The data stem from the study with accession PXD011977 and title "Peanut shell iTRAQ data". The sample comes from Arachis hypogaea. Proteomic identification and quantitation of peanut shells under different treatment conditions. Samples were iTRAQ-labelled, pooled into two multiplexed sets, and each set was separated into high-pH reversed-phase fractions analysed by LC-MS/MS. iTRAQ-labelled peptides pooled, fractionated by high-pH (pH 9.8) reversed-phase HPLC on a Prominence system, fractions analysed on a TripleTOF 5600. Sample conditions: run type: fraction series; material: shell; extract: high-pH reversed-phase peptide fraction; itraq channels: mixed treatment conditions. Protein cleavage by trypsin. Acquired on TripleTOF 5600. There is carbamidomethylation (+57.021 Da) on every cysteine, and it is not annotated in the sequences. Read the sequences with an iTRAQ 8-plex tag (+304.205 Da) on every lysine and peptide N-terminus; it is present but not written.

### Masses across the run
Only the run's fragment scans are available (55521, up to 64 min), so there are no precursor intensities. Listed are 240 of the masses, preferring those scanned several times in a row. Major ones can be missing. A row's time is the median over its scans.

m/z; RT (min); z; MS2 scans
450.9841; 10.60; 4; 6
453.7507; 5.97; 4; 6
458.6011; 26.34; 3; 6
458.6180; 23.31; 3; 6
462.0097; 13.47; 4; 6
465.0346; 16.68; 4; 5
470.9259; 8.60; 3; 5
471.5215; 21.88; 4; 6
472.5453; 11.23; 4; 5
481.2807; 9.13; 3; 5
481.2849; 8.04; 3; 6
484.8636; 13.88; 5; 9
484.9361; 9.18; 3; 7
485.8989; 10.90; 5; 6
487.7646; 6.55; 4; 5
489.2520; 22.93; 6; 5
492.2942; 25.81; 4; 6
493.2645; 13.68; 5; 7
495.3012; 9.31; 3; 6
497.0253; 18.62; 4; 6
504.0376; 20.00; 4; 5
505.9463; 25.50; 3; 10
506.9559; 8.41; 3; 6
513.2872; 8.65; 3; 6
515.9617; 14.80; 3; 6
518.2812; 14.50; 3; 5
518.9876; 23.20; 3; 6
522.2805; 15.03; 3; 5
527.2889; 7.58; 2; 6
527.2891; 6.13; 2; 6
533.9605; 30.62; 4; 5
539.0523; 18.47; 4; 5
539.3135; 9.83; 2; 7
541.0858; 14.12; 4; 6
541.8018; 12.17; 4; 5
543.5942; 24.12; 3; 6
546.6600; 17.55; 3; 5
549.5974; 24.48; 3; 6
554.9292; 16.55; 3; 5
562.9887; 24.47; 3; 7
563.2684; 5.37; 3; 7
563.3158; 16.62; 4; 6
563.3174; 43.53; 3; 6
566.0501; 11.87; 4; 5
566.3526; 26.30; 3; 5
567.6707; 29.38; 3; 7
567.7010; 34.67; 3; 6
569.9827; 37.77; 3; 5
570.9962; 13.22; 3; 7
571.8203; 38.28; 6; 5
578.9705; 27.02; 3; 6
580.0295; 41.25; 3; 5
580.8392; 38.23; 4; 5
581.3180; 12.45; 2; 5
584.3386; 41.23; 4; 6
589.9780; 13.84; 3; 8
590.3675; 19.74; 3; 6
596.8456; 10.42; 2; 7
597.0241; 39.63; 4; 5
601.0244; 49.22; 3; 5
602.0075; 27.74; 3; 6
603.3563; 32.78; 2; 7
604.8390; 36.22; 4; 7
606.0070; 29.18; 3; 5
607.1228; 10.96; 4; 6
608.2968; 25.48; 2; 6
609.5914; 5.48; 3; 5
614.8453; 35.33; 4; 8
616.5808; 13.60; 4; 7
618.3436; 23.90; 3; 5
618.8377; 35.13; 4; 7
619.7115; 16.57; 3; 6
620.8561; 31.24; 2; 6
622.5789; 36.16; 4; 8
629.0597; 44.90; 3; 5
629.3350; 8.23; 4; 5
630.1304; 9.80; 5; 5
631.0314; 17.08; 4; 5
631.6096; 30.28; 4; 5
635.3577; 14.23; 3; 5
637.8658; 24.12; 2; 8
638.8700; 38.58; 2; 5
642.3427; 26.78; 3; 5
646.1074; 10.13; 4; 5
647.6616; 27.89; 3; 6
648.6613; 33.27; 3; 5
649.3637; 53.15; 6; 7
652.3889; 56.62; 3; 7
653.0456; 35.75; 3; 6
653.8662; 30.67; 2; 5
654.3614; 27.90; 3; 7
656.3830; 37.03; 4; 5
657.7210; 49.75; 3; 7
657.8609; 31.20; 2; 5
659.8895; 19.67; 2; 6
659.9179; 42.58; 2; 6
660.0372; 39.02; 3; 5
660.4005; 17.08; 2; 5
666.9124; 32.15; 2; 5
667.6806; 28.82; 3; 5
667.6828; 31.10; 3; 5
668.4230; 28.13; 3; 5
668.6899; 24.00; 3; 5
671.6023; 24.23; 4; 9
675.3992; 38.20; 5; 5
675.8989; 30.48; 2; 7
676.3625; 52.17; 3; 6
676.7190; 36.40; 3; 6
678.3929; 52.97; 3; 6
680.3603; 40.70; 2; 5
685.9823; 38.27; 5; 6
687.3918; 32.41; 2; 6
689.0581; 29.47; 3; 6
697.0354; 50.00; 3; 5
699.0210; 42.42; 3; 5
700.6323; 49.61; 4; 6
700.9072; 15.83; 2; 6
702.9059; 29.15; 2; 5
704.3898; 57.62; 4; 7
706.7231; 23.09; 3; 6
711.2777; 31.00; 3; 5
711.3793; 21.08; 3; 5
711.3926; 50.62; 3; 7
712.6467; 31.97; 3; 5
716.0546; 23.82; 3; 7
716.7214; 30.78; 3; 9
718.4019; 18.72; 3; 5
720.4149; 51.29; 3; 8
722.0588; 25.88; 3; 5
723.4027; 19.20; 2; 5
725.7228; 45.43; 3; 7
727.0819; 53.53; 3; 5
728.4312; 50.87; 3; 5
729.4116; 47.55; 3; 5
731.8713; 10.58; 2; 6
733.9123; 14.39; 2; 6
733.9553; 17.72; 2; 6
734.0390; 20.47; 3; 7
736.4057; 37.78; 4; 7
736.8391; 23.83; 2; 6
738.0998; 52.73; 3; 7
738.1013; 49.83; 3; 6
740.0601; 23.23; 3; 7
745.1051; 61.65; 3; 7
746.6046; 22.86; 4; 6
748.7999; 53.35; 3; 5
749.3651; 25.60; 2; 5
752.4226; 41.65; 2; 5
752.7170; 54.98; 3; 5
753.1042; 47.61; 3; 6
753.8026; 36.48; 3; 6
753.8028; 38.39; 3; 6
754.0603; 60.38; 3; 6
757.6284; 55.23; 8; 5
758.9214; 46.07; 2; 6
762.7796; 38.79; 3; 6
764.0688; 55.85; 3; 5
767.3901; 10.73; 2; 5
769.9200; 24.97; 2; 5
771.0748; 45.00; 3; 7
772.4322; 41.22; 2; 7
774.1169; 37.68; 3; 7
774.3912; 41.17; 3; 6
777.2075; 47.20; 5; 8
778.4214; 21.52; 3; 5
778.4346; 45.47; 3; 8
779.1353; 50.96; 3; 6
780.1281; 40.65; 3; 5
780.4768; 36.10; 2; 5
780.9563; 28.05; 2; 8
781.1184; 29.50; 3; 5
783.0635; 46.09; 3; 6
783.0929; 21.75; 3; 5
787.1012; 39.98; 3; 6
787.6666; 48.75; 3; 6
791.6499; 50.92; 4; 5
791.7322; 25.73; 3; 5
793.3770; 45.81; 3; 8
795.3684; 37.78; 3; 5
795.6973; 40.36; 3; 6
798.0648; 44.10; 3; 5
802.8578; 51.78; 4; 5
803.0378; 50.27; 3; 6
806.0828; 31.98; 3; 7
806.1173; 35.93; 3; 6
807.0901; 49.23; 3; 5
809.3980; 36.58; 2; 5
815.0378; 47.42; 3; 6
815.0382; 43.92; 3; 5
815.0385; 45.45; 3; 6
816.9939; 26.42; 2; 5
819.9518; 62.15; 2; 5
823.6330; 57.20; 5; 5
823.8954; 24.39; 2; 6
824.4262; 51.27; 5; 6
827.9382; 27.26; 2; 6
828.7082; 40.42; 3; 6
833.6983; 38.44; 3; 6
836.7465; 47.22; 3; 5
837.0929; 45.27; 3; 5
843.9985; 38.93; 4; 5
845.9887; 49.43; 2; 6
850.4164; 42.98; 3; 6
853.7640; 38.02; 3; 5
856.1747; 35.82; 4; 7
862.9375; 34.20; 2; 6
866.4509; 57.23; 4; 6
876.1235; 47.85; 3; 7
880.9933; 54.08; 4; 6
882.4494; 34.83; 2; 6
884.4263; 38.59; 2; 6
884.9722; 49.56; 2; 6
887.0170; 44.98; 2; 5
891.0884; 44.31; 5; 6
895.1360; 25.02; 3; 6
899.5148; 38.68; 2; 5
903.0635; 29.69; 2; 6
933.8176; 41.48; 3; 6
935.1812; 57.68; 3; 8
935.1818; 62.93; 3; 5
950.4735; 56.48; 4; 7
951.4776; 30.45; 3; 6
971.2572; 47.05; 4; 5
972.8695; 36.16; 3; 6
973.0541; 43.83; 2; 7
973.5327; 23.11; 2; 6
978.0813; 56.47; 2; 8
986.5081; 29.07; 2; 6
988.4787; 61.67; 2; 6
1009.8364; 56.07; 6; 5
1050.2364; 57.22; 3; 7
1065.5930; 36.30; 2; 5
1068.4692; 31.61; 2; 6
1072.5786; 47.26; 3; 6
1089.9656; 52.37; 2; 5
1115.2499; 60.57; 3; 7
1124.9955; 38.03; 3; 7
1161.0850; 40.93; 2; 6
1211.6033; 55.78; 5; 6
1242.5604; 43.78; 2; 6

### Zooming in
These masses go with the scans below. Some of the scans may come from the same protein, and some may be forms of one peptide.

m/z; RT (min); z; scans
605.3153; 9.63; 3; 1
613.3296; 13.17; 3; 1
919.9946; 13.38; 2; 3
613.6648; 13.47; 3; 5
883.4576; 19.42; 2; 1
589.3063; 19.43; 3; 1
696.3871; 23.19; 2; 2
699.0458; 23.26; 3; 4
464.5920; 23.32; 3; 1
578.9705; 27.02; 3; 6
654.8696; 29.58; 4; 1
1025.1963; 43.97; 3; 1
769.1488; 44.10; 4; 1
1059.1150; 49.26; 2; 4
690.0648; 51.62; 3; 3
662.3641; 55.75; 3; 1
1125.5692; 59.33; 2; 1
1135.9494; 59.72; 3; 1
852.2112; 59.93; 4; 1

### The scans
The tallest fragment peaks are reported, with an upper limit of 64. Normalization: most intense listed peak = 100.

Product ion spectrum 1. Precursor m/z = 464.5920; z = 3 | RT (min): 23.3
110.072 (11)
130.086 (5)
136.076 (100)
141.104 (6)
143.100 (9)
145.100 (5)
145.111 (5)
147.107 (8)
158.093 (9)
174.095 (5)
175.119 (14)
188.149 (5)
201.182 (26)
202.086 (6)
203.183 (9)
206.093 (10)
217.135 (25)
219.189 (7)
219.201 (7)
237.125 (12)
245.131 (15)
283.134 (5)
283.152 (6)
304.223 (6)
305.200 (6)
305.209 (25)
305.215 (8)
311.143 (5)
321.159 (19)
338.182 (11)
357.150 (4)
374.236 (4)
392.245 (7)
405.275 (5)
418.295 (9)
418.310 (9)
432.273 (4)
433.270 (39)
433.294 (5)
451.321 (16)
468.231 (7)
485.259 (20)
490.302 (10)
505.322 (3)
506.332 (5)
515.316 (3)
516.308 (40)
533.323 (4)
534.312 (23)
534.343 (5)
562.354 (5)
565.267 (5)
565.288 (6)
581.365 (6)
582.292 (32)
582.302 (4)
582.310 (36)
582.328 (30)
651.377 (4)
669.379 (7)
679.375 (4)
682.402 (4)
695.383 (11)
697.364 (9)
Candidate: QTYIPFYR
Confidence: 99%
Protein: ATP-dependent 6-phosphofructokinase (PFK, A0A445D399)
Matched peaks:
136.076: Y immonium
516.308: b2-H2O
433.270: b1
534.312: b2
321.159: y2-NH3
175.119: y1
695.383: y5
338.182: y2
158.093: y1-NH3
305.215: intact tag
669.379: a3
405.275: a1
582.302: y4
679.375: b3-H2O

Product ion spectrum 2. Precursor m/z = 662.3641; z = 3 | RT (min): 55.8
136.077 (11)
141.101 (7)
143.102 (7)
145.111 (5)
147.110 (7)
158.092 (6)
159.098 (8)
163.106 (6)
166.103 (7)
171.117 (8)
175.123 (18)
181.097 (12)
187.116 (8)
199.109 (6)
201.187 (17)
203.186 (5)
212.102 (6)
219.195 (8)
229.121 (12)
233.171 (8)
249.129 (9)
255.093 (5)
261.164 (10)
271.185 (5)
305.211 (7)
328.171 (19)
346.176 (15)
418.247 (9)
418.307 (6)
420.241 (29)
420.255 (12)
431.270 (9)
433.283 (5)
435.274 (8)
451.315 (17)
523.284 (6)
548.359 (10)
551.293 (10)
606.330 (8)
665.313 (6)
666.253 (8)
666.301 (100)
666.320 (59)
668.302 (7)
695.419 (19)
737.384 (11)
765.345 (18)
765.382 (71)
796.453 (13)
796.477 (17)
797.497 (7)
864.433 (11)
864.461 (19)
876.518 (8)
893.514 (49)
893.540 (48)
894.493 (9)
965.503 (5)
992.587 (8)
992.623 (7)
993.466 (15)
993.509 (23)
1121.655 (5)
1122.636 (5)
Candidate: DMDVVEVPTFLFIR
Confidence: 99%
Protein: Thioredoxin domain-containing protein (Ahy_A06g026174, A0A445CJP2)
Matched peaks:
666.301: b3
765.382: b4
893.514: y7
420.241: b1
695.419: y5
796.477: y6
346.176: PTF internal
737.384: a4
864.433: b5
548.359: y4
418.247: y3-NH3
606.330: PTFLF internal
992.587: y8
435.274: y3
305.211: intact tag
523.284: a2
158.092: y1-NH3
1121.655: y9

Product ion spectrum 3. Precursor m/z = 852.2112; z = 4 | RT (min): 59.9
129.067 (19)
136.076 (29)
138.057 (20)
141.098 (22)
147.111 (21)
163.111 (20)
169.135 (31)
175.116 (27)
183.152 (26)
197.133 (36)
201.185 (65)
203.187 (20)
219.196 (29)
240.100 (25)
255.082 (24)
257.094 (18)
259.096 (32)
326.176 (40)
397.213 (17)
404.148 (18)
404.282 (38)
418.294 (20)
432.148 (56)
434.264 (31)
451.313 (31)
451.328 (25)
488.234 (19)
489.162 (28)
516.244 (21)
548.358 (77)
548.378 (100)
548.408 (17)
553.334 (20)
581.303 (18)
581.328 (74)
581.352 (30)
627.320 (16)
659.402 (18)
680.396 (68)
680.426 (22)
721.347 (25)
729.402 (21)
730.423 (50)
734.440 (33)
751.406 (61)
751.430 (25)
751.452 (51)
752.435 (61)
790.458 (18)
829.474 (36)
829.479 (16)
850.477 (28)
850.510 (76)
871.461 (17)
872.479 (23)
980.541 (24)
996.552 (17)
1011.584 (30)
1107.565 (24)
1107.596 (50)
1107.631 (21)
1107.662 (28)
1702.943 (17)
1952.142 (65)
Candidate: EFVAVEQPVEAFTNILFSSGTTGEPK
Confidence: 90%
Protein: AMP-dependent synthetase/ligase domain-containing protein (Ahy_A10g047958, A0A445B3V9)
Matched peaks:
548.378: y2
850.510: b5
581.328: b2
680.396: b3
1107.596: b7
326.176: PVE internal
734.440: y4
451.313: y1
434.264: b1
751.430: b4
553.334: a2
659.402: y3-H2O
397.213: PVEA internal

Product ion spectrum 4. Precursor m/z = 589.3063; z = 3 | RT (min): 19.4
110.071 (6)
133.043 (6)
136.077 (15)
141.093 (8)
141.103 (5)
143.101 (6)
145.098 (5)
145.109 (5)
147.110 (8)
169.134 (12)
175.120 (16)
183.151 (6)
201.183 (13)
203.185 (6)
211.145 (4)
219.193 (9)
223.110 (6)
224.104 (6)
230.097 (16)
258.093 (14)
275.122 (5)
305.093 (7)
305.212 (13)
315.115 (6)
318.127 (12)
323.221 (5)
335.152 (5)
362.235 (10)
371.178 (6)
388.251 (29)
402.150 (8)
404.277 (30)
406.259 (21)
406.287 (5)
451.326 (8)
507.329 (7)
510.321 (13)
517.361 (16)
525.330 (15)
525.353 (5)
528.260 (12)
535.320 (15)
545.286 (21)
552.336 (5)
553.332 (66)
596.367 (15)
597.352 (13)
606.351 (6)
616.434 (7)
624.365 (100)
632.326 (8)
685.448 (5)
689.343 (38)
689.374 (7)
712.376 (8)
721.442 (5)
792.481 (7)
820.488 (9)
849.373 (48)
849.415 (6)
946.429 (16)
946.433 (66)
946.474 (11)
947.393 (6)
Candidate: TFAPVPCGSPLCR
Confidence: 99%
Protein: Peptidase A1 domain-containing protein (Ahy_A08g041108, A0A445C1N1)
Matched peaks:
624.365: b3
553.332: b2
849.373: y7
689.343: y6
406.259: b1
545.286: y4
175.120: y1
946.429: y8
230.097: PC-CO internal
525.330: a2
535.320: b2-H2O
596.367: a3
258.093: PC internal
305.212: intact tag
318.127: y2-NH3
528.260: y4-NH3
820.488: b5
632.326: y5
305.093: CGS internal
371.178: PLC internal
183.151: PL-CO internal
133.043: C(cam) immonium
606.351: b3-H2O
315.115: PCG internal
335.152: y2
211.145: PL internal

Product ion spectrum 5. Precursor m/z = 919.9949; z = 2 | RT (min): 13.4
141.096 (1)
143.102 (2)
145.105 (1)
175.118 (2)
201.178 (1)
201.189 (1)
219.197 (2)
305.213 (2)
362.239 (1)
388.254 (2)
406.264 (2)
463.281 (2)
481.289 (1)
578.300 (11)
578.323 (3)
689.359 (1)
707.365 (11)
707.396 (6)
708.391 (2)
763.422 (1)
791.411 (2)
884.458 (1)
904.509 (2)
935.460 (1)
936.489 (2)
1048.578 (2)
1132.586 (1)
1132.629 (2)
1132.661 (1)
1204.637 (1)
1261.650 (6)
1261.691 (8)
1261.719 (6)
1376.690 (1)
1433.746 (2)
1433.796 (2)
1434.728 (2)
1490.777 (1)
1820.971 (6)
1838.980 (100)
Candidate: TGN(deam)GGVIIDSGTSVTR
Confidence: 99%
Protein: Peptidase A1 domain-containing protein (Ahy_A08g041108, A0A445C1N1)
Matched peaks:
1838.980: prec
578.300: b3
707.365: y7
1261.691: y13
1048.578: y10
406.264: b1
305.213: intact tag
904.509: b7
1433.746: y15
791.411: b6
175.118: y1
1132.629: b9
463.281: b2
689.359: y7-H2O
763.422: a6
1376.690: y14
1204.637: y12

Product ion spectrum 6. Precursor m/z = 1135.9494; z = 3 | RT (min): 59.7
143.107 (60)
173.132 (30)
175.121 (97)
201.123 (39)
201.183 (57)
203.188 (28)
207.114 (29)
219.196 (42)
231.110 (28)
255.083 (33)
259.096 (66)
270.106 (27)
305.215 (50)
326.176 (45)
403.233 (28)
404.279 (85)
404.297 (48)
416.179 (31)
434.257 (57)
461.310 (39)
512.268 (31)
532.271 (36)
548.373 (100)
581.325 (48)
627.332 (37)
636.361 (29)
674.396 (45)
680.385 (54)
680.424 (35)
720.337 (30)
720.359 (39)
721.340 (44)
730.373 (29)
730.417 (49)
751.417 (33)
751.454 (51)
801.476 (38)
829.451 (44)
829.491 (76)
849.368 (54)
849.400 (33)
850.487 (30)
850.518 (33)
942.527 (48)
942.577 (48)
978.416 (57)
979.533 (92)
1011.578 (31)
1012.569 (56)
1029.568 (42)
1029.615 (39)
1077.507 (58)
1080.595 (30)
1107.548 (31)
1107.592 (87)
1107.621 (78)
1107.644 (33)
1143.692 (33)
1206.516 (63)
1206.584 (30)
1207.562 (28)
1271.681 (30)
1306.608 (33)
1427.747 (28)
Same neutral mass as scan 3, in a different charge state and at about the same time. Shared peaks include scan 3's b1, b2, b3, b4, b7 and y2.
Candidate: EFVAVEQPVEAFTNILFSSGTTGEPK
Confidence: 90%
Protein: AMP-dependent synthetase/ligase domain-containing protein (Ahy_A10g047958, A0A445B3V9)
Matched peaks:
548.373: y2
979.533: b6
1107.592: b7
434.257: b1
680.385: b3
581.325: b2
532.271: y8-NH3++
751.417: b4
1080.595: y8
850.487: b5
1427.747: y11

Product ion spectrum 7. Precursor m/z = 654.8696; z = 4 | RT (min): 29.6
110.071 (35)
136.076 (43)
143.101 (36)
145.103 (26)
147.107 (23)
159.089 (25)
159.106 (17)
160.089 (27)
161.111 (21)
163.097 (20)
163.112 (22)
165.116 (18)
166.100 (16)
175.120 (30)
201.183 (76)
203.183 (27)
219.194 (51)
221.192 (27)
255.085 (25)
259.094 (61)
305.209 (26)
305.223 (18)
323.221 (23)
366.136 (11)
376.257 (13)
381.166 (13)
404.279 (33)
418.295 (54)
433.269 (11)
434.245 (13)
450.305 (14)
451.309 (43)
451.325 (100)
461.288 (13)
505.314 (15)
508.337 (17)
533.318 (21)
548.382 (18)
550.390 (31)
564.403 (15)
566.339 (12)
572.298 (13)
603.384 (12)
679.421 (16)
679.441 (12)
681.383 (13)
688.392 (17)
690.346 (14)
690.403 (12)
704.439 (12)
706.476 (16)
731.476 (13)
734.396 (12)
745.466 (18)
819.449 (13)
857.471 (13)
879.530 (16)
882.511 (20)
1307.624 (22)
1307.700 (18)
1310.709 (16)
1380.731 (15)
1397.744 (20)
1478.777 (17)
Candidate: AINAAHVEAESVEN(deam)GIGVVK
Confidence: 75%
Alternatives: AINAAHVEAESVENGIGVVK selected as M+1 (10%); something unlisted (15%)
A deamidated peptide is hard to tell from a heavier isotope of the unmodified one.
Protein: ATP-dependent 6-phosphofructokinase (PFK, A0A445D399)
Matched peaks (top candidate):
451.325: y1
110.071: H immonium
550.390: y2
882.511: b6
1397.744: b11
745.466: b5
1478.777: b12-H2O
706.476: y4
1310.709: b10
1380.731: b11-NH3
376.257: b1
603.384: b3

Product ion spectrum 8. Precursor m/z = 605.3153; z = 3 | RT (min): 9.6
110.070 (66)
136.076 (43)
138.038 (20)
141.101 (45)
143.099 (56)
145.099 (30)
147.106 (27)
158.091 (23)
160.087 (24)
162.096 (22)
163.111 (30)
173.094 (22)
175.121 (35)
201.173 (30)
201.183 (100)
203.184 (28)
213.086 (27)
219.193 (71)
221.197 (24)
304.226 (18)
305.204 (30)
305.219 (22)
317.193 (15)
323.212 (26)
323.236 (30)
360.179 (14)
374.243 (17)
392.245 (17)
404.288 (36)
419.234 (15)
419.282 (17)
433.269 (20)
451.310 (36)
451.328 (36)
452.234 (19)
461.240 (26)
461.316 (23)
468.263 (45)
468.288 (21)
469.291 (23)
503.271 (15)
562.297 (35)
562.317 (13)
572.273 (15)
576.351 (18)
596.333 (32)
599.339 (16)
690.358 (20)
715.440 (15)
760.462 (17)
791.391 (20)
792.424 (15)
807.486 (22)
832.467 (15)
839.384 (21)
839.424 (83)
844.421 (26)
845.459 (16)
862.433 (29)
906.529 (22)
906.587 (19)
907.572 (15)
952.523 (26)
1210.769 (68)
Candidate: YQQDLATQTSGAAR
Confidence: 98%
Protein: Molybdate transporter (Ahy_B09g094754, A0A444XCQ8)
Matched peaks:
839.424: b4
136.076: Y immonium
175.121: y1
562.297: y6
596.333: b2
862.433: y9
844.421: y9-H2O
461.240: y5
158.091: y1-NH3
690.358: y7
791.391: y8
317.193: y3

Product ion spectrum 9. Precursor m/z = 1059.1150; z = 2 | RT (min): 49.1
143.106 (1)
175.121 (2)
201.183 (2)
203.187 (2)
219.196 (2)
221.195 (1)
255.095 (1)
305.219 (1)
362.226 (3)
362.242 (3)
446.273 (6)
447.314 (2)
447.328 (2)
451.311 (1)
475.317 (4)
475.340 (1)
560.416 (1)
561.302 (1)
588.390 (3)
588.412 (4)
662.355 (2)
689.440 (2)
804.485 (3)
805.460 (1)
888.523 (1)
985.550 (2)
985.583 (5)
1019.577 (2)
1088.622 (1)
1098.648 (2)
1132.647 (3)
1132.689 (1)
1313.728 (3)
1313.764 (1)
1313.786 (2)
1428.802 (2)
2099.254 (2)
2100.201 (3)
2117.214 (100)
Candidate: GLLTDNTLPLLTDSALR
Confidence: 99%
Protein: SAM domain-containing protein (Ahy_B10g104062, A0A444X4N2)
Matched peaks:
446.273: y4
985.583: y9
475.317: b2
588.412: b3
362.242: b1
1132.647: b8
1313.728: y12
804.485: b5
662.355: y6
175.121: y1
1428.802: y13
1019.577: b7
447.328: a2
1098.648: y10
689.440: b4
888.523: y8
560.416: a3
561.302: y5

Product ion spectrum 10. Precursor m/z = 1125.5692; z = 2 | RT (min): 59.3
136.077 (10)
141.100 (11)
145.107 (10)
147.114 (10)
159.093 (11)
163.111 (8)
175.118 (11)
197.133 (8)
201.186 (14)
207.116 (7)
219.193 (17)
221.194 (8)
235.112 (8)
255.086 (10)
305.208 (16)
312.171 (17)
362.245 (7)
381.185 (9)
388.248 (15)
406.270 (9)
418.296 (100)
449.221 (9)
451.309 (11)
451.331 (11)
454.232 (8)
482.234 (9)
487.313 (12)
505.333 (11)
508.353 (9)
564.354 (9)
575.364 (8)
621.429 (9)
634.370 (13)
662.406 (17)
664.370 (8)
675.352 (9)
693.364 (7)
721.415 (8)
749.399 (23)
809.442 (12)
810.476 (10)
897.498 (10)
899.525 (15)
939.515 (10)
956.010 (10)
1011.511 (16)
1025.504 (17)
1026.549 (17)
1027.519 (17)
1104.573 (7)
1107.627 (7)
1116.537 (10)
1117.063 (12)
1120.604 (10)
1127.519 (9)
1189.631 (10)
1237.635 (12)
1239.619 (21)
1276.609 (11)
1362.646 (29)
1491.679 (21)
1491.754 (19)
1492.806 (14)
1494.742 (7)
Candidate: TVEDFDDWTSWLLYR
Confidence: 90%
Protein: 1,3-beta-glucan synthase (Ahy_A03g014009, A0A445DWY8)
Matched peaks:
749.399: b4
1239.619: y9
1011.511: b6
634.370: b3
1117.063: prec-NH3++
487.313: b2-H2O
159.093: W immonium
175.118: y1
505.333: b2
1116.537: prec-H2O++
136.077: Y immonium
564.354: y4

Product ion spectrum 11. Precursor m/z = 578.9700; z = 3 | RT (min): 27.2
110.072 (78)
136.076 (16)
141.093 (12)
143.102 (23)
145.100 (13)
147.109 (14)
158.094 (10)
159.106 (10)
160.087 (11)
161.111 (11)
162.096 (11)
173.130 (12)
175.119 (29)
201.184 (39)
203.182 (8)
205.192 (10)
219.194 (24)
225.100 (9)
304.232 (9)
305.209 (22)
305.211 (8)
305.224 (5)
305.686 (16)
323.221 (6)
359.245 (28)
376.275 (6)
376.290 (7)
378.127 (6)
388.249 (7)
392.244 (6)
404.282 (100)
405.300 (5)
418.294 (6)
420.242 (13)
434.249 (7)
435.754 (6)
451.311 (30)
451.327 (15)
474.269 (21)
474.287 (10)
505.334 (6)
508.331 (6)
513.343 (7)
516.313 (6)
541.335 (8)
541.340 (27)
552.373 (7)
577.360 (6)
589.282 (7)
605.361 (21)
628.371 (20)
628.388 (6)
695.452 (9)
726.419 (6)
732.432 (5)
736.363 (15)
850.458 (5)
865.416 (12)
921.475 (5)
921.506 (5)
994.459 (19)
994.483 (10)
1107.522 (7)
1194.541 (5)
Candidate: VHSIEEFDDALR
Confidence: 99%
Protein: Thioredoxin domain-containing protein (Ahy_A06g026174, A0A445CJP2)
Matched peaks:
404.282: b1
110.072: H immonium
175.119: y1
359.245: y3
541.340: b2
474.269: y4
628.371: b3
994.459: y8
305.686: b3-H2O++
736.363: y6
865.416: y7
158.094: y1-NH3
225.100: HS internal
305.211: intact tag
376.290: a1
1107.522: y9
589.282: y10-NH3++
513.343: a2
378.127: FDD internal
435.754: b5++

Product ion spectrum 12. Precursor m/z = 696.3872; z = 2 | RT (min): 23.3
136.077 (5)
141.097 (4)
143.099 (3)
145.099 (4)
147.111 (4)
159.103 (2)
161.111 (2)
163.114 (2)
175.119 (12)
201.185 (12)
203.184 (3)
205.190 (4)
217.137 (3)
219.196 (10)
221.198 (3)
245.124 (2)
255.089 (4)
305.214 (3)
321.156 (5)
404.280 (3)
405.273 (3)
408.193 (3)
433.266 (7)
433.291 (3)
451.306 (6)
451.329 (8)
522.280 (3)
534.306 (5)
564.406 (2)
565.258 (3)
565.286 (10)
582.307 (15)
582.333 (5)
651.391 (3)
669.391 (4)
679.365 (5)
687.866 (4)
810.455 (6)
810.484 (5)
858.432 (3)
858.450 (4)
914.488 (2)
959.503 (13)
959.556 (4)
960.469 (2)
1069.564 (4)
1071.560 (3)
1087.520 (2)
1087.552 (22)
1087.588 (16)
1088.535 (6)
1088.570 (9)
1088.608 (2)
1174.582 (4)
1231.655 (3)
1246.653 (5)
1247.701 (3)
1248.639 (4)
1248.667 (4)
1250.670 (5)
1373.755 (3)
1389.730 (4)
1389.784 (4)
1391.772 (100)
The same neutral mass as scan 1, at another charge and at about the same time. Shared peaks include that scan's b1, y1 and y4.
Candidate: QTYIPFYR
Confidence: 95%
Protein: ATP-dependent 6-phosphofructokinase (PFK, A0A445D399)
Matched peaks:
582.307: y4
959.503: y7
175.119: y1
565.286: y4-NH3
433.266: b1
810.455: b4
679.365: b3-H2O
321.156: y2-NH3
136.077: Y immonium
669.391: a3
687.866: prec-NH3++
858.450: y6
305.214: intact tag
408.193: PFY internal
405.273: a1

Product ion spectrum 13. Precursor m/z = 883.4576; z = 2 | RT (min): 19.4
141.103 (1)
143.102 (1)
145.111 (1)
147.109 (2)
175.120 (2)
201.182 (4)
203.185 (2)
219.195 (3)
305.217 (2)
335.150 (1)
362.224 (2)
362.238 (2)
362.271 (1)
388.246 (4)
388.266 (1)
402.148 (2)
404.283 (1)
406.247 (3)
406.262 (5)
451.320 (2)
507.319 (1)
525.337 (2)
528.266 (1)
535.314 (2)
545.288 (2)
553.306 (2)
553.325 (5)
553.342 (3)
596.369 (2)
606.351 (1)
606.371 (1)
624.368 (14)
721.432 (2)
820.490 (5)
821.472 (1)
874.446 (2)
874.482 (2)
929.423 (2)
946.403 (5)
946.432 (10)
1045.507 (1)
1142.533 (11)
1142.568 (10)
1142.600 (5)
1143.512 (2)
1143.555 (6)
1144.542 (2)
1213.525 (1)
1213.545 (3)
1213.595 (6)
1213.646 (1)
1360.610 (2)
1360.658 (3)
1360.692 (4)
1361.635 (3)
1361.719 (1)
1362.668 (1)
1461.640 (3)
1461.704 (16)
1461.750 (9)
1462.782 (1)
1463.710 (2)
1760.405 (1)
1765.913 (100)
Same neutral mass as scan 4, in a different charge state and at about the same time. Recurring here: scan 4's b1, b2, b3, b5, y1, y2, y4 and y8.
Candidate: TFAPVPCGSPLCR
Confidence: 99%
Protein: Peptidase A1 domain-containing protein (Ahy_A08g041108, A0A445C1N1)
Matched peaks:
1765.913: prec
624.368: b3
1142.533: y10
946.432: y8
1213.595: y11
406.262: b1
820.490: b5
553.325: b2
1360.658: y12
535.314: b2-H2O
874.446: prec-H2O++
596.369: a3
545.288: y4
525.337: a2
721.432: b4
175.120: y1
402.148: PCGS internal
1045.507: y9
528.266: y4-NH3
606.351: b3-H2O
335.150: y2

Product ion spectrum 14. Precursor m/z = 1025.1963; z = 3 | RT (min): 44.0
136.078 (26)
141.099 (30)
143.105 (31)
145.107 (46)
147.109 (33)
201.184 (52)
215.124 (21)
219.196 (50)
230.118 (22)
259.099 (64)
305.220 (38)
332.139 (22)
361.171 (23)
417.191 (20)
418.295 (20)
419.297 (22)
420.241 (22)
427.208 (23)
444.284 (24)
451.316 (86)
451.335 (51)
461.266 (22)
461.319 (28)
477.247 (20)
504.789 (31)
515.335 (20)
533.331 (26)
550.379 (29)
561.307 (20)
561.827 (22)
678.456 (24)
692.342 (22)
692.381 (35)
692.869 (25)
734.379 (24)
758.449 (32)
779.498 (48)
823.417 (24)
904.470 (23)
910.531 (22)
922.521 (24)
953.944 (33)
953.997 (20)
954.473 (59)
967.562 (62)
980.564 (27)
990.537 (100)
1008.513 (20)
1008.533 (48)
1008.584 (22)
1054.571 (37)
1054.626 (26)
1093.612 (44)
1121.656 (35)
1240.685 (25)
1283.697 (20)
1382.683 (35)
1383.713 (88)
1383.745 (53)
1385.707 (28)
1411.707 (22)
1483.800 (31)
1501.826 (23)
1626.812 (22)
Candidate: RAPEYSLFDTCFDLSGMTQVK
Confidence: 99%
Protein: a variant or close relative of Peptidase A1 domain-containing protein (Ahy_A08g041108, A0A445C1N1)
Matched peaks:
990.537: b6-H2O
1383.713: b9
451.316: y1
967.562: y6
779.498: y4
1008.533: b6
1054.571: y7
953.944: b13++
758.449: b4
550.379: y2
461.319: b1
136.078: Y immonium
734.379: b10-NH3++
678.456: y3
904.470: b5-NH3
461.266: b5++
1626.812: b11-H2O
910.531: y5
561.307: b7++

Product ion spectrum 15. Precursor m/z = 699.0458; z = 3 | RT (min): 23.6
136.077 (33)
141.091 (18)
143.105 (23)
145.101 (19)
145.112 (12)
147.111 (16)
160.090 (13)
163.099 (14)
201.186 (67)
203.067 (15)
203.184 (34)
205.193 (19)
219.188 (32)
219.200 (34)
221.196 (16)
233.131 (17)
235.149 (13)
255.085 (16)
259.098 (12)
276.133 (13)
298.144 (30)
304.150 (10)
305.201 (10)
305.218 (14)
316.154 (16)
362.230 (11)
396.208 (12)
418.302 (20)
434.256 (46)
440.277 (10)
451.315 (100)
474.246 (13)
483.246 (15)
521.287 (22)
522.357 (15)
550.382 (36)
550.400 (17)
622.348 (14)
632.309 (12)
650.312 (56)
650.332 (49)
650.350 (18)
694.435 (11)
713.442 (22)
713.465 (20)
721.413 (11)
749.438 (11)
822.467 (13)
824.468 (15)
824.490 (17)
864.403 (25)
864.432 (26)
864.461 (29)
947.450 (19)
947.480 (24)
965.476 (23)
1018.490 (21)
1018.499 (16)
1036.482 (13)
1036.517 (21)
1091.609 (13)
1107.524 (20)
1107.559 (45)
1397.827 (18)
Candidate: ESEVDTAAFQYVK
Confidence: 99%
Protein: SEC1 family transport protein SLY1 (Ahy_B03g062164, A0A444ZT86)
Matched peaks:
451.315: y1
650.332: b3
434.256: b1
1107.559: b8
550.382: y2
136.077: Y immonium
864.432: b5
965.476: b6
713.442: y3
521.287: b2
1036.517: b7
947.450: b6-H2O
824.490: y4-NH3
316.154: SEV internal
1018.499: b7-H2O
632.309: b3-H2O

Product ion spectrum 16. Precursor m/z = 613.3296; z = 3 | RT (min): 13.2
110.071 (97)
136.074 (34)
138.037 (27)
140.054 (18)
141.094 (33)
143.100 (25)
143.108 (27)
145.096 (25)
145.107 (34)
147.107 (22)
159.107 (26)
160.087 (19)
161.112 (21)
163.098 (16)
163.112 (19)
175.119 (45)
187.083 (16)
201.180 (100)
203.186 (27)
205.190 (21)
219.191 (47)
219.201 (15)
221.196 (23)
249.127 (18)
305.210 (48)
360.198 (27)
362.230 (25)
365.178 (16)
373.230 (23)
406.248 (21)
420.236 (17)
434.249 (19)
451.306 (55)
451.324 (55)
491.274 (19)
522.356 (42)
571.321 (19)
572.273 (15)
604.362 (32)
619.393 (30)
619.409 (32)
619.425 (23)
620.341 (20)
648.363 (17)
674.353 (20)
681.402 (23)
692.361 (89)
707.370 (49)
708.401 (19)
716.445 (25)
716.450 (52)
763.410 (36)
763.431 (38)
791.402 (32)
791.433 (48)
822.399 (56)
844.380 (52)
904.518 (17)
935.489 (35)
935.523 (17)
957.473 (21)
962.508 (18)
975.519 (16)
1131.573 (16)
Candidate: TGNGGVIIDSGTSVTR
Confidence: 70%
Alternatives: something unlisted (30%)
Protein: Peptidase A1 domain-containing protein (Ahy_A08g041108, A0A445C1N1), if the peptide is right
Matched peaks:
822.399: y8
707.370: y7
175.119: y1
935.489: y9
620.341: y6
674.353: b5-NH3

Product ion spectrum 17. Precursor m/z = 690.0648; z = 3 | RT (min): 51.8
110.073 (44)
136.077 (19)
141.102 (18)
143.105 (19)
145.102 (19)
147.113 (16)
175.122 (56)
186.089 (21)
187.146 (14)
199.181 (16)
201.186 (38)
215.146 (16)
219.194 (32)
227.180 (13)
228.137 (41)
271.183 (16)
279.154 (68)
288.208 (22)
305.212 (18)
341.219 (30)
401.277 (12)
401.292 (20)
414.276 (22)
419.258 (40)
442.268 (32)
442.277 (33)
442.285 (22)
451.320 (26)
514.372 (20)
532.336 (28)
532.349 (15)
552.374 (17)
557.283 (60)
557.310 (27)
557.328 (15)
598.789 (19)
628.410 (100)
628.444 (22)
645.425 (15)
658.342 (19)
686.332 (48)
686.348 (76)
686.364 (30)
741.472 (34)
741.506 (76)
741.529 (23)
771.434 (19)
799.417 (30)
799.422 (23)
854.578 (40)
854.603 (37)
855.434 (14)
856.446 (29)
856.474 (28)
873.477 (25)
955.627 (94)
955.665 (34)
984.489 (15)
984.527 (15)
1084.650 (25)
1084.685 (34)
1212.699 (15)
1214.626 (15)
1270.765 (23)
Candidate: HDELGQETLLNLLLR
Confidence: 99%
Protein: PCI domain-containing protein (Ahy_A07g034732, A0A445CCK0)
Matched peaks:
628.410: y5
955.627: y8
686.348: b3
741.506: y6
279.154: b2++
557.283: b7++
175.122: y1
110.073: H immonium
228.137: LN internal
854.578: y7
1084.685: y9
442.268: b1
341.219: LLN internal
856.446: b5
557.310: b2
799.422: b4
288.208: y2
414.276: a1
186.089: GQ internal
514.372: y4
401.292: y3
598.789: b8-H2O++
658.342: a3
771.434: a4
305.212: intact tag
984.489: b6

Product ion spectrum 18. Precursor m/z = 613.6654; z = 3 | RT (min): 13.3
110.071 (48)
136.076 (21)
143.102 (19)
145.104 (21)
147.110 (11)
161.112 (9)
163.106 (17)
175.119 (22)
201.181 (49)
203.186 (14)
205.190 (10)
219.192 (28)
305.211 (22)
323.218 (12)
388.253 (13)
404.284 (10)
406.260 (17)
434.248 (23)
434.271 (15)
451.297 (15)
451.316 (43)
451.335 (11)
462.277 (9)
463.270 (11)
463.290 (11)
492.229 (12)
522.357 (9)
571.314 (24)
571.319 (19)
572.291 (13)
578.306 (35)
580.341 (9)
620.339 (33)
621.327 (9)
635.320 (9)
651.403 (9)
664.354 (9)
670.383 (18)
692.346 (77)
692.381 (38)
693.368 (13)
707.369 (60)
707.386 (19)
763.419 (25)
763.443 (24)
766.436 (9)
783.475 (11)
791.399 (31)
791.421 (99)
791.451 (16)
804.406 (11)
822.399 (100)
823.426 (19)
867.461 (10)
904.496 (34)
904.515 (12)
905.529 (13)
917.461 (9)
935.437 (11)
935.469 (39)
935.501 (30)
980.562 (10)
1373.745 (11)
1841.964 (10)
The same neutral mass as scan 5, at another charge and at about the same time. The peaks in common include that scan's b1, b2, b3, b6, b7, y1 and y7.
Candidate: TGN(deam)GGVIIDSGTSVTR
Confidence: 99%
Protein: Peptidase A1 domain-containing protein (Ahy_A08g041108, A0A445C1N1)
Matched peaks:
822.399: y8
791.421: b6
692.346: b5
707.369: y7
935.469: y9
578.306: b3
904.496: b7
620.339: y6
763.419: a6
175.119: y1
305.211: intact tag
406.260: b1
463.290: b2
635.320: b4
917.461: y9-H2O
664.354: a5

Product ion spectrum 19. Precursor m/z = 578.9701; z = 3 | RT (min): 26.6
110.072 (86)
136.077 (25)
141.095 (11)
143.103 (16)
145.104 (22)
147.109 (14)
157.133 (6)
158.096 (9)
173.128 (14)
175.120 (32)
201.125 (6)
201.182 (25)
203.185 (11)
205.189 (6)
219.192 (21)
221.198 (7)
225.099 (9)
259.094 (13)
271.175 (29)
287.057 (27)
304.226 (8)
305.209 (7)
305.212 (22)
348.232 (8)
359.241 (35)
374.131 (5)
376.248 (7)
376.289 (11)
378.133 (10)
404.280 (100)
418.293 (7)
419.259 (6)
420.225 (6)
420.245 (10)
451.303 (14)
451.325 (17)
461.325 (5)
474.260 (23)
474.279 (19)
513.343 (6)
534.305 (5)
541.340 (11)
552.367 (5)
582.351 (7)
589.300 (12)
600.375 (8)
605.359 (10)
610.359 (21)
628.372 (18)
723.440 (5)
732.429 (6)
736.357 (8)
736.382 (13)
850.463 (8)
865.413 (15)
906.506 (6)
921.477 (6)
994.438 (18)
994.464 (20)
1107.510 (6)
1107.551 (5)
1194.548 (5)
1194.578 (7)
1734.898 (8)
The same precursor as scan 11. Shared peaks include that scan's b2, b3, y1, y3, y4, y6, y7 and y8.
Candidate: VHSIEEFDDALR
Confidence: 99%
Protein: Thioredoxin domain-containing protein (Ahy_A06g026174, A0A445CJP2)
Matched peaks:
404.280: b1
110.072: H immonium
359.241: y3
175.120: y1
271.175: b2++
474.260: y4
305.212: intact tag
610.359: b3-H2O
628.372: b3
994.438: y8
865.413: y7
173.128: SI-CO internal
259.094: EE internal
589.300: y5
541.340: b2
376.289: a1
378.133: FDD internal
225.099: HS internal
1734.898: prec
600.375: a3
736.357: y6
1194.578: y10
201.125: SI internal
513.343: a2
1107.551: y9
723.440: b4-H2O

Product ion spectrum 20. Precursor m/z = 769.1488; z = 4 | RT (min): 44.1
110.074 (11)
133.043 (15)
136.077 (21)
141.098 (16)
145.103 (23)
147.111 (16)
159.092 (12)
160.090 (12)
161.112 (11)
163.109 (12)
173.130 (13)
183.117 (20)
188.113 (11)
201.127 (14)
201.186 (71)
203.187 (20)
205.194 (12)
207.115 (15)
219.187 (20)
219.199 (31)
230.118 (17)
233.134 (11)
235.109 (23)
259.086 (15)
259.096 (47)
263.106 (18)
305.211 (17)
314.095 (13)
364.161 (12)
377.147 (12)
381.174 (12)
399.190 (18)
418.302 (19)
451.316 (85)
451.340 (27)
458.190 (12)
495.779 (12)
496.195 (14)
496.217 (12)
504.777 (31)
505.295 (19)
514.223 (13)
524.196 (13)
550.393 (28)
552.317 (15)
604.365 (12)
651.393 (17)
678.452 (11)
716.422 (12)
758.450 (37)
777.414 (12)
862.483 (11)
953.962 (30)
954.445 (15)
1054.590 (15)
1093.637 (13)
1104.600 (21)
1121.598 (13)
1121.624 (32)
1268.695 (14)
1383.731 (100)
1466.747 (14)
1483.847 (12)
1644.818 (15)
The same neutral mass as scan 14, at another charge and at about the same time. Recurring here: that scan's b4, b9, b13++, y1, y2, y3 and y7.
Candidate: RAPEYSLFDTCFDLSGMTQVK
Confidence: 99%
Protein: a variant or close relative of Peptidase A1 domain-containing protein (Ahy_A08g041108, A0A445C1N1)
Matched peaks:
1383.731: b9
451.316: y1
758.450: b4
1121.624: b7
504.777: b6++
953.962: b13++
550.393: y2
1104.600: b7-NH3
136.077: Y immonium
552.317: b7-H2O++
1644.818: b11
1054.590: y7
133.043: C(cam) immonium
1268.695: b8
1466.747: b10-H2O
1093.637: a7
678.452: y3

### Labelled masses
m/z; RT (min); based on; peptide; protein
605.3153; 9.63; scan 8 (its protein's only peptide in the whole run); YQQDLATQTSGAAR; Molybdate transporter (A0A444XCQ8) (rests on one peptide)
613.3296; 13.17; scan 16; TGNGGVIIDSGTSVTR (uncertain); Peptidase A1 domain-containing protein (A0A445C1N1), if the peptide is right
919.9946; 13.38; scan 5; TGN(deam)GGVIIDSGTSVTR; Peptidase A1 domain-containing protein (A0A445C1N1)
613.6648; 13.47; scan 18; TGN(deam)GGVIIDSGTSVTR; Peptidase A1 domain-containing protein (A0A445C1N1)
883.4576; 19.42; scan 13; TFAPVPCGSPLCR; Peptidase A1 domain-containing protein (A0A445C1N1)
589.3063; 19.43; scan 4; TFAPVPCGSPLCR; Peptidase A1 domain-containing protein (A0A445C1N1)
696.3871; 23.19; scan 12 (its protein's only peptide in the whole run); QTYIPFYR; PFK (rests on one peptide)
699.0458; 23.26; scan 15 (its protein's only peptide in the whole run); ESEVDTAAFQYVK; SEC1 family transport protein SLY1 (A0A444ZT86) (rests on one peptide)
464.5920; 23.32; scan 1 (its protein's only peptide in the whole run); QTYIPFYR; PFK (rests on one peptide)
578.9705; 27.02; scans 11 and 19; VHSIEEFDDALR; Thioredoxin domain-containing protein (A0A445CJP2)
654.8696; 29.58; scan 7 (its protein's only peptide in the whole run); AINAAHVEAESVEN(deam)GIGVVK (uncertain); PFK (rests on one peptide)
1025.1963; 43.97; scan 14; RAPEYSLFDTCFDLSGMTQVK; a variant or close relative of Peptidase A1 domain-containing protein (A0A445C1N1)
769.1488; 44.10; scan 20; RAPEYSLFDTCFDLSGMTQVK; a variant or close relative of Peptidase A1 domain-containing protein (A0A445C1N1)
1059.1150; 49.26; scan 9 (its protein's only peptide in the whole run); GLLTDNTLPLLTDSALR; SAM domain-containing protein (A0A444X4N2) (rests on one peptide)
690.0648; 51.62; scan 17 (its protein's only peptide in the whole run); HDELGQETLLNLLLR; PCI domain-containing protein (A0A445CCK0) (rests on one peptide)
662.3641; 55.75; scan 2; DMDVVEVPTFLFIR; Thioredoxin domain-containing protein (A0A445CJP2)
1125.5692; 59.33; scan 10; TVEDFDDWTSWLLYR; 1,3-beta-glucan synthase (A0A445DWY8)
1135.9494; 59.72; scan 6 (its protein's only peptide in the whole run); EFVAVEQPVEAFTNILFSSGTTGEPK; AMP-dependent synthetase/ligase domain-containing protein (A0A445B3V9) (rests on one peptide)
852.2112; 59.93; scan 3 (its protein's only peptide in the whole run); EFVAVEQPVEAFTNILFSSGTTGEPK; AMP-dependent synthetase/ligase domain-containing protein (A0A445B3V9) (rests on one peptide)

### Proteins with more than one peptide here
- Scans 1, 7 and 12: 2 peptides of ATP-dependent 6-phosphofructokinase (PFK, A0A445D399). These scans cover residues 293-312 and 469-476 of its 542 residues.
- Scans 2, 11 and 19: 2 peptides of Thioredoxin domain-containing protein (Ahy_A06g026174, A0A445CJP2). These scans cover residues 77-88 and 258-271 of its 344 residues.
- Scans 4, 5, 13, 14, 18 and 20: 3 peptides of Peptidase A1 domain-containing protein (Ahy_A08g041108, A0A445C1N1) or of its close relatives. Scan 16 may belong here too.